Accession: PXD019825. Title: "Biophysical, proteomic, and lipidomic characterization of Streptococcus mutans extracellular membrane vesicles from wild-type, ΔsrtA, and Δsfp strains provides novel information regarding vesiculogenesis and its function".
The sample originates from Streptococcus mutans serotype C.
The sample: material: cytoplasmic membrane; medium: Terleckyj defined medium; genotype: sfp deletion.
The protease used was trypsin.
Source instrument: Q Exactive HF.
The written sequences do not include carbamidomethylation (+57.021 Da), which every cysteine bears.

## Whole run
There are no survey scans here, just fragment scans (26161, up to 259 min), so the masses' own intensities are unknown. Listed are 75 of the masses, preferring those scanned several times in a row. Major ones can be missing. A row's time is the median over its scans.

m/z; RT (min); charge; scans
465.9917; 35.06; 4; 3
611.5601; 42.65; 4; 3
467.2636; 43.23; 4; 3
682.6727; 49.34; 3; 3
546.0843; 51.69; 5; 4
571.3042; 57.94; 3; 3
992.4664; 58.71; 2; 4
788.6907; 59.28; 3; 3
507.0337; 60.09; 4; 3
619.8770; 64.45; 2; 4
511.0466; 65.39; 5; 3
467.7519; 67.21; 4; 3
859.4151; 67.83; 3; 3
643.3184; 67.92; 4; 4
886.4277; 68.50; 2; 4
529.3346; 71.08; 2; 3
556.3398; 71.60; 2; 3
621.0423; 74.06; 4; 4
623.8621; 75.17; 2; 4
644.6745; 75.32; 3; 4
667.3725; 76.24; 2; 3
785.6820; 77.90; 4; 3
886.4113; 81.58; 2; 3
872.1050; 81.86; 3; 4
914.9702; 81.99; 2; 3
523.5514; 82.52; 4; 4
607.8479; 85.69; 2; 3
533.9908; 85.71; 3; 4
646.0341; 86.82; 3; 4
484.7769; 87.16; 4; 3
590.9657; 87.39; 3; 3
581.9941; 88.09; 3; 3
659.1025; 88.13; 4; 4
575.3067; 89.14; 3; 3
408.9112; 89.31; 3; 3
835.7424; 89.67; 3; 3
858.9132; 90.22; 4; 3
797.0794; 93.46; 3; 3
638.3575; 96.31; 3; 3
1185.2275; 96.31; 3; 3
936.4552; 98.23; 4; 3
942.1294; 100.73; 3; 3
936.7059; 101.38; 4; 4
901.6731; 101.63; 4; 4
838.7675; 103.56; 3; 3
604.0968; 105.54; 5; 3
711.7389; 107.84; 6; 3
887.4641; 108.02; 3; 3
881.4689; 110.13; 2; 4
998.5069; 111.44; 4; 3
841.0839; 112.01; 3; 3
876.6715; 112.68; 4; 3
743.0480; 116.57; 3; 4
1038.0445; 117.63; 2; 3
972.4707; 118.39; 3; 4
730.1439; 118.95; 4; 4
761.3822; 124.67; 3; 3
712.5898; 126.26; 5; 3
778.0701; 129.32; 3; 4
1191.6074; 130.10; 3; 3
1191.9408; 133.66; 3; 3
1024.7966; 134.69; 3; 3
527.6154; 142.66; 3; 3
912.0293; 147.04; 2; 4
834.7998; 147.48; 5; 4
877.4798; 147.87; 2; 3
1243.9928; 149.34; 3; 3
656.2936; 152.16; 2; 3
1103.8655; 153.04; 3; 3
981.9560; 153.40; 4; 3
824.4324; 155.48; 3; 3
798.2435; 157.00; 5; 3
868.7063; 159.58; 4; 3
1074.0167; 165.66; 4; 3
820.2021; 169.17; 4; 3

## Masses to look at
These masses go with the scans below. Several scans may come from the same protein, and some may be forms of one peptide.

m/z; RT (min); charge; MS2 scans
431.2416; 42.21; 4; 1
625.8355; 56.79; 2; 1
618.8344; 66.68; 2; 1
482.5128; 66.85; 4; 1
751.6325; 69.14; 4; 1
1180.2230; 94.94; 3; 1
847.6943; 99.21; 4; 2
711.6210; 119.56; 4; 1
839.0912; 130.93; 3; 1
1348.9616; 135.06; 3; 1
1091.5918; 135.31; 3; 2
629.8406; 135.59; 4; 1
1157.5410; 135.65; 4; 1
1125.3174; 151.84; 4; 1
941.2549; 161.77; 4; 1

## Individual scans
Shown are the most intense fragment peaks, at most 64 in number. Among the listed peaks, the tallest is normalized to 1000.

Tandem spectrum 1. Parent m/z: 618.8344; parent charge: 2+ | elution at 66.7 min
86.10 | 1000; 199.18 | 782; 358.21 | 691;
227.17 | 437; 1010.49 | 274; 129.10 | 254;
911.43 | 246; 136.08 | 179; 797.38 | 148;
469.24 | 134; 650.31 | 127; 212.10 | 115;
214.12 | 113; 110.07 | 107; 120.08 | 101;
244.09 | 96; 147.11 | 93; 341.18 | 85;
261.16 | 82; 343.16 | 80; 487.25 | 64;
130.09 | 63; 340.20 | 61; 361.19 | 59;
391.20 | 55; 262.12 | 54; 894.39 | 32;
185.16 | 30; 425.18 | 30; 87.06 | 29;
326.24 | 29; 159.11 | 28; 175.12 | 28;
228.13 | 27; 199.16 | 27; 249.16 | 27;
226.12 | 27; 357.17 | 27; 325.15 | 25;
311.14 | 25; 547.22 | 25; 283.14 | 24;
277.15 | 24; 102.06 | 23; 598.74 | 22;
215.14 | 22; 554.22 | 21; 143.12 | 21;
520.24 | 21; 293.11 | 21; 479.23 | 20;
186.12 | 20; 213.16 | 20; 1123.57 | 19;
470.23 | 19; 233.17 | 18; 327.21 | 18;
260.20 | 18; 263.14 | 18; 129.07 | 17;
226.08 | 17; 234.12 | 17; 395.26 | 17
Ions assigned:
y1 +K: 147.11
y2 +N: 261.16
y3 +P: 358.21
y4 +E: 487.25
y5 +Y: 650.31
y6 +F: 797.38
y7 +N: 911.43
y8 +V: 1010.49
y9 +I: 1123.57
b2 +LI: 227.17
b3 +V: 326.24
y1-18: 129.10
y1-17: 130.09
y3-18: 340.20
y3-17: 341.18
y4-18: 469.24
y7-17: 894.39
a2: 199.18
int IV-28: 185.16
int VN-28: 186.12
int PN: 212.10
int IV: 213.16
int VN: 214.12
int NF-28: 234.12
int NF: 262.12
int FY-28: 283.14
int YE: 293.11
int FY: 311.14
int VNF: 361.19
int NFY: 425.18
int NFYE: 554.22
imm L/I: 86.10
imm N: 87.06
imm E: 102.06
imm F: 120.08
imm Y: 136.08
Call: LIVNFYEPNK [near certain]
From: Peptide cleavage/export ABC transporter (IGS65_006450, A0AAX1K0V4)

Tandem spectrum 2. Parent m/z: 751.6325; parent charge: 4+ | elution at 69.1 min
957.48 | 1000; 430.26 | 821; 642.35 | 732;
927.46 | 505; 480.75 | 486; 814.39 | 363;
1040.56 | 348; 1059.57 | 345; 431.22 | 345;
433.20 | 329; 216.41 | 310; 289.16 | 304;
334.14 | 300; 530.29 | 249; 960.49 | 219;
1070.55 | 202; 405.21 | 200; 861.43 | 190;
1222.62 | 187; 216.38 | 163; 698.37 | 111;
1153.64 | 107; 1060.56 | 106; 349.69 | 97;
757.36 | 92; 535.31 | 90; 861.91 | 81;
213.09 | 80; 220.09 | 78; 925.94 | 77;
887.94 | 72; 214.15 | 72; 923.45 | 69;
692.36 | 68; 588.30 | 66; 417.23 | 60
Ions assigned:
y4: 430.26
y6 +PD: 642.35
y7 +D: 757.36
y8 +G: 814.39
y9 +I: 927.46
y10 +I: 1040.56
y11 +L: 1153.64
b4: 535.31
b5 +Y: 698.37
b5^2+: 349.69
b6 +Y: 861.43
b6^2+: 431.22
b7 +V: 960.49
b7^2+: 480.75
b8 +V: 1059.57
b8^2+: 530.29
b9 +Y: 1222.62
b14^2+: 861.91
b15^2+ +Q: 925.94
int DP: 213.09
Call: RLQHYYVVYGSQNNQLIIGDPDPSVK [very likely]
From: Peptide cleavage/export ABC transporter (IGS65_006450, A0AAX1K0V4)

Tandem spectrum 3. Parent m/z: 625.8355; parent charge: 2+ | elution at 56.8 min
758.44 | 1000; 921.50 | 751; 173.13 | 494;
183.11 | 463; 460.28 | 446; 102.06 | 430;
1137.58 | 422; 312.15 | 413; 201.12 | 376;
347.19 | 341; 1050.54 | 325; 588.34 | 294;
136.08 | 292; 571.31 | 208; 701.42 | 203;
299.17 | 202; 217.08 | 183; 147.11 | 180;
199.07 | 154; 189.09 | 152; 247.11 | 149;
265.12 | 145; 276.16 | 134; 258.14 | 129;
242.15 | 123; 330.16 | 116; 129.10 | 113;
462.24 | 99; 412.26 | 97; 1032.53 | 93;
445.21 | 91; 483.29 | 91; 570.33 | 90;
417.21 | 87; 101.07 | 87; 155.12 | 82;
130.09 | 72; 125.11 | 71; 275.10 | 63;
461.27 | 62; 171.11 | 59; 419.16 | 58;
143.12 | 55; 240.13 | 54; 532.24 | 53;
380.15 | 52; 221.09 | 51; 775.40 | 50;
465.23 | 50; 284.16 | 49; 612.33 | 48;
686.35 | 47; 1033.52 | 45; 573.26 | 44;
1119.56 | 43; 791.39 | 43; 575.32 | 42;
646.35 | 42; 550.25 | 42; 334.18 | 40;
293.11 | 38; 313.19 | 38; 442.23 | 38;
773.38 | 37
Ions assigned:
y1 +K: 147.11
y2 +E: 276.16
y3 +A: 347.19
y4 +L: 460.28
y5 +Q: 588.34
y6 +L: 701.42
y7 +G: 758.44
y8 +Y: 921.50
y9 +E: 1050.54
y10 +S: 1137.58
b2 +LS: 201.12
b3 +E: 330.16
b5 +YG: 550.25
b7 +LQ: 791.39
y1-18: 129.10
y1-17: 130.09
y2-18: 258.14
y5-18: 570.33
y5-17: 571.31
y9-18: 1032.53
y9-17: 1033.52
y10-18: 1119.56
b2-18: 183.11
b3-18: 312.15
b5-18: 532.24
b7-18: 773.38
a2: 173.13
int GL-28: 143.12
int GL: 171.11
int SE-28: 189.09
int SE-18: 199.07
int SE: 217.08
int YG: 221.09
int LQ: 242.15
int EY-28: 265.12
int EY-18: 275.10
int EY: 293.11
int GLQ: 299.17
int QLA: 313.19
int YGL: 334.18
int SEY: 380.15
int GLQL: 412.26
int QLAE: 442.23
int YGLQ: 462.24
imm Q: 101.07
imm E: 102.06
imm Y: 136.08
Call: LSEYGLQLAEK [near certain]
From: Small ribosomal subunit protein uS4 (rpsD, P59133)

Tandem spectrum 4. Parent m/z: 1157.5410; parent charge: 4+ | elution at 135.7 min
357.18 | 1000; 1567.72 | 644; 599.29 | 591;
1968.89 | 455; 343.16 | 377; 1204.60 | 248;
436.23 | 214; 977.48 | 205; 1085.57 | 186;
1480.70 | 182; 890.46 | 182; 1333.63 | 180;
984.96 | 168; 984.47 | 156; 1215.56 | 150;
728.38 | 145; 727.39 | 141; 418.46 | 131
Ions assigned:
y4: 436.23
y5 +Y: 599.29
y6 +K: 727.39
y7 +Y: 890.46
y8 +S: 977.48
y10 +NL: 1204.60
y11 +E: 1333.63
y12 +F: 1480.70
y13 +S: 1567.72
y17^2+: 984.47
y21^2+: 1215.56
b3 +LNE: 357.18
int NEV: 343.16
Call: LNEVYLVESEFEKDGDLSEN(deam)SFLDGDISFENLSYKYGFGR via the M+1 peak [toss-up] or LNEVYLVESEFEKDGDLSENSFLDGDISFENLSYKYGFGR via the M+2 peak [long shot] or LNEVYLVESEFEKDGDLSENSFLDGDISFEN(deam)LSYKYGFGR via the M+1 peak [long shot]
From: Peptide cleavage/export ABC transporter (IGS65_006450, A0AAX1K0V4)

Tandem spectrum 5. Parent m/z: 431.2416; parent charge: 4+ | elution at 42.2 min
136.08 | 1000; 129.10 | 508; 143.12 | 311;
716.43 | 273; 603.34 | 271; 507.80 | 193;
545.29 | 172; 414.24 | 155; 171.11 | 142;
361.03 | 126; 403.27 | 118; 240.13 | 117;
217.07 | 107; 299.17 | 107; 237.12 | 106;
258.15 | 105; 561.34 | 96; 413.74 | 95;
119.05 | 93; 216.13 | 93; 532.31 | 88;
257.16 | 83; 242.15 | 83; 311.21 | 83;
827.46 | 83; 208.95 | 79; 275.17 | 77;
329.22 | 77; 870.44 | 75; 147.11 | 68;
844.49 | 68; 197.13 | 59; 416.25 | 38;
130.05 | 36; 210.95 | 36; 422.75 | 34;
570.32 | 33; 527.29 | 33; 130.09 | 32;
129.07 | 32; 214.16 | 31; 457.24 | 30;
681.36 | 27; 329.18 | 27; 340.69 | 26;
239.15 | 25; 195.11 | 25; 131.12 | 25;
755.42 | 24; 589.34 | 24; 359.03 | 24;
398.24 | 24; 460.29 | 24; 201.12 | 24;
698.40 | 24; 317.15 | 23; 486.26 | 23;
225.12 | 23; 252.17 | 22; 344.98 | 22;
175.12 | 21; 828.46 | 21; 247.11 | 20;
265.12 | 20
Ions assigned:
y1 +K: 147.11
y2 +Q: 275.17
y3 +K: 403.27
y4 +E: 532.31
y5 +A: 603.34
y6 +L: 716.43
y7 +Q: 844.49
y7^2+: 422.75
y9^2+ +GL: 507.80
y10^2+ +Y: 589.34
b2 +SK: 216.13
b3 +L: 329.22
b4 +S: 416.25
b5 +E: 545.29
y1-18: 129.10
y1-17: 130.09
y2-18: 257.16
y2-17: 258.15
y7-17: 827.46
y7-18^2+: 413.74
y7-17^2+: 414.24
b3-18: 311.21
b4-18: 398.24
b5-18: 527.29
int GL-28: 143.12
int GL: 171.11
int LS: 201.12
int LQ-28: 214.16
int LQ: 242.15
int GLQ: 299.17
int AEK: 329.18
int AEKQ: 457.24
imm Y: 136.08
Call: SKLSEYGLQLAEKQK [near certain]
From: Small ribosomal subunit protein uS4 (rpsD, P59133)

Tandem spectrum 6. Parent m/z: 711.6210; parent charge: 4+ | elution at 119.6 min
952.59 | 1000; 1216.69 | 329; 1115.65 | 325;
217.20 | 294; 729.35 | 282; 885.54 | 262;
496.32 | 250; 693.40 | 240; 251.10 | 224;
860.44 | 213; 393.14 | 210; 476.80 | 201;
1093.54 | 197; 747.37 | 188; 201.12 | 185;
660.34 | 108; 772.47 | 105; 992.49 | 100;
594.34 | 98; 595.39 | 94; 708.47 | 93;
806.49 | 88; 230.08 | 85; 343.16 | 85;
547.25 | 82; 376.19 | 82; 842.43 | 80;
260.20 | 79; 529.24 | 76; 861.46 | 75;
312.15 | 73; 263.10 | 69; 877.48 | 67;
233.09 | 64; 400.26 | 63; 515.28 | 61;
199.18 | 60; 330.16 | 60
Ions assigned:
y2 +IK: 260.20
y4 +HV: 496.32
y5 +V: 595.39
y6 +I: 708.47
y8 +PF: 952.59
y8^2+: 476.80
y9 +Y: 1115.65
y10 +T: 1216.69
y14^2+: 861.46
y16^2+ +FD: 992.49
b2 +SI: 201.12
b4 +KA: 400.26
b5 +D: 515.28
b7 +MT: 747.37
b8 +L: 860.44
b7-18: 729.35
b8-18: 842.43
int ND: 230.08
int FD: 263.10
int DLT-18: 312.15
int DLT: 330.16
int NDL: 343.16
int LFD: 376.19
int DYN: 393.14
int PFIVH: 594.34
int PFIVHV: 693.40
Call: SIKADMTLFDYNDLTYPFIVHVIK [near certain]
From: Peptide cleavage/export ABC transporter (IGS65_006450, A0AAX1K0V4)

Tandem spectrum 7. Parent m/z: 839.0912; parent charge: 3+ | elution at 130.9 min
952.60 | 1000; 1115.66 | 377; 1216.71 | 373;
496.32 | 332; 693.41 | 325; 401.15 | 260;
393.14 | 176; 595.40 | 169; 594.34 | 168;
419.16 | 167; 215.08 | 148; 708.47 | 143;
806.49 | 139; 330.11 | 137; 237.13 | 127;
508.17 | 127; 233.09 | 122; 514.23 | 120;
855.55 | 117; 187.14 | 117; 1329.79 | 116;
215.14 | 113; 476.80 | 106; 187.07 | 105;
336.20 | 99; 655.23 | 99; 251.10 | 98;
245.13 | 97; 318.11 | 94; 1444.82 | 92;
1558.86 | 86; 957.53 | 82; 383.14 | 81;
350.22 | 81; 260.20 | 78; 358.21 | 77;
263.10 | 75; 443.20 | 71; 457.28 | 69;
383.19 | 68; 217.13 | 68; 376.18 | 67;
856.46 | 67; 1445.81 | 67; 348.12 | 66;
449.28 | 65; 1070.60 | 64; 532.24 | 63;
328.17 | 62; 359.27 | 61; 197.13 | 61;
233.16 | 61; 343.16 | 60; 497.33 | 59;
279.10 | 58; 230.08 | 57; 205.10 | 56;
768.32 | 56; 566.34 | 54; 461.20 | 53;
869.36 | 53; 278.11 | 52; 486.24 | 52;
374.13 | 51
Compared with scan 6, the neutral mass is about 328.20 Da lighter. Recurring here: scan 6's y2, y4, y5, y6, y8, y8^2+, y9 and y10. Moved by the same mass: scan 6's b5 to 187.07 (b2 here), b7 to 419.16 (b4 here), b8 to 532.24 (b5 here).
Ions assigned:
y2 +IK: 260.20
y3 +V: 359.27
y4 +H: 496.32
y5 +V: 595.40
y6 +I: 708.47
y7 +F: 855.55
y8 +P: 952.60
y8^2+: 476.80
y9 +Y: 1115.66
y10 +T: 1216.71
y11 +L: 1329.79
y12 +D: 1444.82
y13 +N: 1558.86
b2 +AD: 187.07
b3 +M: 318.11
b4 +T: 419.16
b5 +L: 532.24
b4-18: 401.15
b5-18: 514.23
int TL-28: 187.14
int TL-18: 197.13
int MT-28: 205.10
int MT-18: 215.08
int TL: 215.14
int PF-28: 217.13
int ND: 230.08
int MT: 233.09
int VH: 237.13
int PF: 245.13
int DY-28: 251.10
int FD: 263.10
int YN: 278.11
int DY: 279.10
int DMT-18: 330.11
int VHV: 336.20
int NDL: 343.16
int DMT: 348.12
int IVH: 350.22
int PFI: 358.21
int DYN: 393.14
int IVHV: 449.28
int PFIV: 457.28
int DMTL: 461.20
int DYND: 508.17
int PFIVH: 594.34
int PFIVHV: 693.41
Call: ADMTLFDYNDLTYPFIVHVIK [near certain]
From: Peptide cleavage/export ABC transporter (IGS65_006450, A0AAX1K0V4)

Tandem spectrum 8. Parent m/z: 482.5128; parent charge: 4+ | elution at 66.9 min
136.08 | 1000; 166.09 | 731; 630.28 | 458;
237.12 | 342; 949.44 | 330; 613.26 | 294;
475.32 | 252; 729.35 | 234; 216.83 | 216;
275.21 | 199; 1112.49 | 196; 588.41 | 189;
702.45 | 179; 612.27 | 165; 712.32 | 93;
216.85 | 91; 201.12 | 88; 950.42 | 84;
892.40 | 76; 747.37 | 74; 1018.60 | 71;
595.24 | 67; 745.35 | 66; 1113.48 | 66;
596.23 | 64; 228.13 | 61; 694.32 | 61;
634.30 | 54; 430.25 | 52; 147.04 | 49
Ions assigned:
y2 +KK: 275.21
y4 +SI: 475.32
y5 +L: 588.41
y6 +N: 702.45
b10: 1112.49
imm Y: 136.08
Call: YGFGRDTLSDINLSIKK [very likely]
From: Peptide cleavage/export ABC transporter (IGS65_006450, A0AAX1K0V4)

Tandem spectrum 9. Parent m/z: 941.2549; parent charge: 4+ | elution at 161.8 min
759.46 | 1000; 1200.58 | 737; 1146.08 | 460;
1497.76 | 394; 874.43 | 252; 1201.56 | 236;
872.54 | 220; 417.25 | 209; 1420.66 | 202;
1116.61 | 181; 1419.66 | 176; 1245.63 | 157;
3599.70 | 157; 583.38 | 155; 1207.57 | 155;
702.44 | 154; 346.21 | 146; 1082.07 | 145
Ions assigned:
y6: 702.44
y7 +G: 759.46
y8 +I: 872.54
y10 +DE: 1116.61
b5: 583.38
b20^2+: 1146.08
Call: ELIKVTLLQNTDEDIHEVAEILEDEIGLETVLK [toss-up]
From: CRM domain-containing protein (SMU_1800c, Q8DSI5), if the peptide is right

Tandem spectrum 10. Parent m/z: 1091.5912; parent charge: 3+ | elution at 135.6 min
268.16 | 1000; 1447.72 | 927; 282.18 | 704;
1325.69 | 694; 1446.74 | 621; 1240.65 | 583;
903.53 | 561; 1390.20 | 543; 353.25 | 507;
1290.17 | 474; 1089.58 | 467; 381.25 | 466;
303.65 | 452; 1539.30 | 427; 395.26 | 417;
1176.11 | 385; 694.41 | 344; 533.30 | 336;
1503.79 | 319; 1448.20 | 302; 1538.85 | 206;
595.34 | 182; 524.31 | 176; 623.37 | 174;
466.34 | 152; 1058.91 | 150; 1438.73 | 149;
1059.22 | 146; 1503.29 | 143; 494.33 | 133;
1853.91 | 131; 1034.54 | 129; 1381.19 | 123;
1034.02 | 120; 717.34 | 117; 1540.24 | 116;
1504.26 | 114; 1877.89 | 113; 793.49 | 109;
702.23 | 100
Ions assigned:
y5: 533.30
y8 +KLE: 903.53
y10 +AD: 1089.58
y13 +SFD: 1438.73
y22^2+: 1176.11
y23^2+ +E: 1240.65
y24^2+ +V: 1290.17
y25^2+ +A: 1325.69
y26^2+ +E: 1390.20
y27^2+ +L: 1446.74
y28^2+ +I: 1503.29
b3 +VPA: 268.16
b4 +I: 381.25
b5 +L: 494.33
b6 +E: 623.37
b7 +A: 694.41
b8 +V: 793.49
y26-18^2+: 1381.19
a4: 353.25
a5: 466.34
int PAI: 282.18
int PAIL: 395.26
int PAILE: 524.31
int PAILEA: 595.34
y28^2+ isotope: 1503.79
Call: VPAILEAVESVVGRPAFVSFDADKLEGSLTR [very likely]
From: Small ribosomal subunit protein uS4 (rpsD, P59133)

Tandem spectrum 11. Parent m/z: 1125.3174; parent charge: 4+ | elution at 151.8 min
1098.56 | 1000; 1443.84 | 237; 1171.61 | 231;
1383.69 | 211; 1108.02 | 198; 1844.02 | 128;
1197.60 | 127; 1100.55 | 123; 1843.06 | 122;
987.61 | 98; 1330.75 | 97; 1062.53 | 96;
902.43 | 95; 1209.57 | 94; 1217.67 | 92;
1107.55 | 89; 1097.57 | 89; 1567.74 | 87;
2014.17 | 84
Ions assigned: none made
Call: no confident match

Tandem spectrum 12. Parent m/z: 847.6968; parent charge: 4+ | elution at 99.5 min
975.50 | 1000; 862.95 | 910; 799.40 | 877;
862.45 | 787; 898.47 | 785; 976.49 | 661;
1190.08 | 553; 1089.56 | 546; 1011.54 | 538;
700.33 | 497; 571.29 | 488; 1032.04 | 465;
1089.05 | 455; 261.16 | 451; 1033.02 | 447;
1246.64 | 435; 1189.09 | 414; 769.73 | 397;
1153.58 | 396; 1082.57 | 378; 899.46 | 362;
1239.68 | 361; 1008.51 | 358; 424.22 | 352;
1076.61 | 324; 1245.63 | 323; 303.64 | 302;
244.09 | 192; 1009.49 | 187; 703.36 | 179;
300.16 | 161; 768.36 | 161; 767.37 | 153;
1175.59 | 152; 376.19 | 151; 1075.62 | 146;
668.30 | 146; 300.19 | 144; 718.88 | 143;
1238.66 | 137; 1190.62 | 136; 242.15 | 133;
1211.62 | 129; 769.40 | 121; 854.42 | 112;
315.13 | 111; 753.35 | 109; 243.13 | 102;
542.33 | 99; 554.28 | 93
Ions assigned:
y2 +NK: 261.16
y3 +Y: 424.22
y4 +F: 571.29
y5 +E: 700.33
y6 +V: 799.40
y7 +V: 898.47
y8 +L: 1011.54
y9 +A: 1082.57
y10 +E: 1211.62
b2 +LE: 243.13
b3 +G: 300.16
b15^2+: 862.45
b17^2+ +PE: 975.50
b18^2+ +I: 1032.04
b19^2+ +N: 1089.05
b20^2+ +E: 1153.58
b20^3+: 769.40
b21^2+ +A: 1189.09
b22^2+ +L: 1245.63
int NE: 244.09
int NEA: 315.13
int VEF: 376.19
b15^2+ isotope: 862.95
Call: LEGSLTRLPERDEINPEINEALVVEFYNK [very likely]
From: Small ribosomal subunit protein uS4 (rpsD, P59133)

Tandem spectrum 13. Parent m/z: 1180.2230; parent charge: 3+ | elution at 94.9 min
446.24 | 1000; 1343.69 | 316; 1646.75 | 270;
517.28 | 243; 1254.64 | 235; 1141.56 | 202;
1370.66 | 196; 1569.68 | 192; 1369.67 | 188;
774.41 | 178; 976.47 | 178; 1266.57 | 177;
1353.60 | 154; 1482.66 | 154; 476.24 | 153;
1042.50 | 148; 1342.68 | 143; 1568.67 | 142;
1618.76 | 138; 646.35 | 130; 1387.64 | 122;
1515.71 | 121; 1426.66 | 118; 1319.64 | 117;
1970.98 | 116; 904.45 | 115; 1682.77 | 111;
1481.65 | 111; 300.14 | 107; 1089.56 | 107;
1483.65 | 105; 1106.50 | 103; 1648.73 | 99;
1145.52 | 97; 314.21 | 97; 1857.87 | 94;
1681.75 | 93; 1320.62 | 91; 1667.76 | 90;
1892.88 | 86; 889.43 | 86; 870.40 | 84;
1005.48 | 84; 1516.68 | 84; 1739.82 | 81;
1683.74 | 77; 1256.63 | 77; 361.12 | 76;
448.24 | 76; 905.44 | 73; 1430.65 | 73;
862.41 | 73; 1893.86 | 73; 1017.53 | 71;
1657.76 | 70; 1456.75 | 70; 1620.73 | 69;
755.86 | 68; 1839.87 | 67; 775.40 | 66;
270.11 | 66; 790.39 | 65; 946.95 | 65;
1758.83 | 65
Ions assigned:
y5: 476.24
y7 +GI: 646.35
y9 +GA: 774.41
y10 +D: 889.43
y11 +S: 976.47
y12 +L: 1089.56
y14 +TE: 1319.64
y17 +GYQ: 1667.76
y19 +PQ: 1892.88
y19^2+: 946.95
b3 +ACE: 361.12
b10: 1145.52
b12 +IE: 1387.64
b13 +Q: 1515.71
b14 +M: 1646.75
a14: 1618.76
Call: ACEIAEIRSDIEQMPQGYQTELSDGAGISGGQK [very likely]
From: Peptide cleavage/export ABC transporter (IGS65_006450, A0AAX1K0V4)
Another precursor seems to contribute: TIVFNTNHDVLDGTETVISGASCTTNCLAPMAK (3+), giving b3 314.21, y4 446.24, y5 517.28, y7 790.39, y9 1005.48, b9 1042.50, b10 1141.56, b11 1254.64, b12 1369.67, y14 1481.65, y15 1568.67

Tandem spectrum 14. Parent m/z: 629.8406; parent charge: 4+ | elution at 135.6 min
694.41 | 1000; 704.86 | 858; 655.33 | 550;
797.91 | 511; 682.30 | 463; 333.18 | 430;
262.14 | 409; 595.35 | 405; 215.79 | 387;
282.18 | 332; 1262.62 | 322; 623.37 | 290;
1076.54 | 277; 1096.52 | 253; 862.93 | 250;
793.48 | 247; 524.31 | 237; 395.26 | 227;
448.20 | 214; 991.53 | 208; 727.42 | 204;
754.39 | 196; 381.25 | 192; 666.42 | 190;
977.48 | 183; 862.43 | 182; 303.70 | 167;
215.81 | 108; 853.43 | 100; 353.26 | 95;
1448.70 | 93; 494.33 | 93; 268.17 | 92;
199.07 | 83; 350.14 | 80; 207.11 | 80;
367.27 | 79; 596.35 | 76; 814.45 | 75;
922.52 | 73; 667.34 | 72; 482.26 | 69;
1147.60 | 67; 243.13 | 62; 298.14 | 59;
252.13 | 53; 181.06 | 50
Compared with scan 10, this peptide measures about 756.42 Da lighter. Recurring here: scan 10's b3, b4, b5, b6, b7 and b8. Shifted by that mass, divided by the ion's charge: that scan's y13 to 682.30 (y6 here), y22^2+ to 797.91 (y15^2+ here), y23^2+ to 862.43 (y16^2+ here).
Ions assigned:
y2 +DK: 262.14
y3 +A: 333.18
y4 +D: 448.20
y5^2+ +F: 298.14
y6 +S: 682.30
y10: 1096.52
y12^2+ +GR: 655.33
y13^2+ +V: 704.86
y14^2+ +V: 754.39
y15^2+ +S: 797.91
y16^2+ +E: 862.43
b3 +VPA: 268.17
b4 +I: 381.25
b5 +L: 494.33
b6 +E: 623.37
b7 +A: 694.41
b8 +V: 793.48
b9 +E: 922.52
y16-18^2+: 853.43
b10-18: 991.53
a4: 353.26
a7: 666.42
int LE: 243.13
int PAI: 282.18
int SFD: 350.14
int PAIL: 395.26
int PAILE: 524.31
y16^2+ isotope: 862.93
Call: VPAILEAVESVVGRPAFVSFDADK [near certain]
From: Small ribosomal subunit protein uS4 (rpsD, P59133)

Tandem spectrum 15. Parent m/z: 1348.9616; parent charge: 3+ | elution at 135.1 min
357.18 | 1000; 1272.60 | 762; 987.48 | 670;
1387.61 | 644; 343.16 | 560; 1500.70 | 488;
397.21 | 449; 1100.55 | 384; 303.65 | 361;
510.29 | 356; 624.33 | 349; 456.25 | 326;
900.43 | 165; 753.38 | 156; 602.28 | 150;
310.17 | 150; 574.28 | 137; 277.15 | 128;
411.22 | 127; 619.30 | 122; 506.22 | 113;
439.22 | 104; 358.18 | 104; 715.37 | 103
Ions assigned:
y2 +YK: 310.17
y3 +S: 397.21
y4 +L: 510.29
y5 +N: 624.33
y6 +E: 753.38
y7 +F: 900.43
y8 +S: 987.48
y9 +I: 1100.55
y11 +GD: 1272.60
y13 +LD: 1500.70
b3 +LNE: 357.18
b4 +V: 456.25
b5 +Y: 619.30
b4-17: 439.22
b5-17: 602.28
b6-17: 715.37
int YL: 277.15
int NEV: 343.16
int NEVY: 506.22
Call: LNEVYLVESEFEKDGDLSENSFLDGDISFENLSYK [very likely]
From: Peptide cleavage/export ABC transporter (IGS65_006450, A0AAX1K0V4)

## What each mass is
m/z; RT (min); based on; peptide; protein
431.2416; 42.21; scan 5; SKLSEYGLQLAEKQK; rpsD
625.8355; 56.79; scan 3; LSEYGLQLAEK; rpsD
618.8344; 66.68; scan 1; LIVNFYEPNK; Peptide cleavage/export ABC transporter (A0AAX1K0V4)
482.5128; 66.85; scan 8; YGFGRDTLSDINLSIKK; Peptide cleavage/export ABC transporter (A0AAX1K0V4)
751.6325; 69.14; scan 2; RLQHYYVVYGSQNNQLIIGDPDPSVK; Peptide cleavage/export ABC transporter (A0AAX1K0V4)
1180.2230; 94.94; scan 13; ACEIAEIRSDIEQMPQGYQTELSDGAGISGGQK; Peptide cleavage/export ABC transporter (A0AAX1K0V4)
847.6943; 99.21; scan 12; LEGSLTRLPERDEINPEINEALVVEFYNK; rpsD
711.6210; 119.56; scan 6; SIKADMTLFDYNDLTYPFIVHVIK; Peptide cleavage/export ABC transporter (A0AAX1K0V4)
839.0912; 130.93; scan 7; ADMTLFDYNDLTYPFIVHVIK; Peptide cleavage/export ABC transporter (A0AAX1K0V4)
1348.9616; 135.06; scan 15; LNEVYLVESEFEKDGDLSENSFLDGDISFENLSYK; Peptide cleavage/export ABC transporter (A0AAX1K0V4)
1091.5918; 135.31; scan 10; VPAILEAVESVVGRPAFVSFDADKLEGSLTR; rpsD
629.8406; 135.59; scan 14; VPAILEAVESVVGRPAFVSFDADK; rpsD
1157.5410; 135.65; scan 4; LNEVYLVESEFEKDGDLSEN(deam)SFLDGDISFENLSYKYGFGR via the M+1 peak (uncertain); Peptide cleavage/export ABC transporter (A0AAX1K0V4)
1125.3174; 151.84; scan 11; no label; -
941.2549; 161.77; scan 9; ELIKVTLLQNTDEDIHEVAEILEDEIGLETVLK (uncertain); CRM domain-containing protein (Q8DSI5), if the peptide is right

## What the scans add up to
- Scans 1, 2, 4, 6, 7, 8, 13 and 15: 8 peptides of Peptide cleavage/export ABC transporter (IGS65_006450, A0AAX1K0V4). These scans cover residues 111-134, 137-162, 502-553, 573-582 and 638-670 of its 760 residues.
- Scans 3, 5, 10, 12 and 14: 5 peptides of Small ribosomal subunit protein uS4 (rpsD, P59133). These scans cover residues 42-56 and 149-201 of its 203 residues.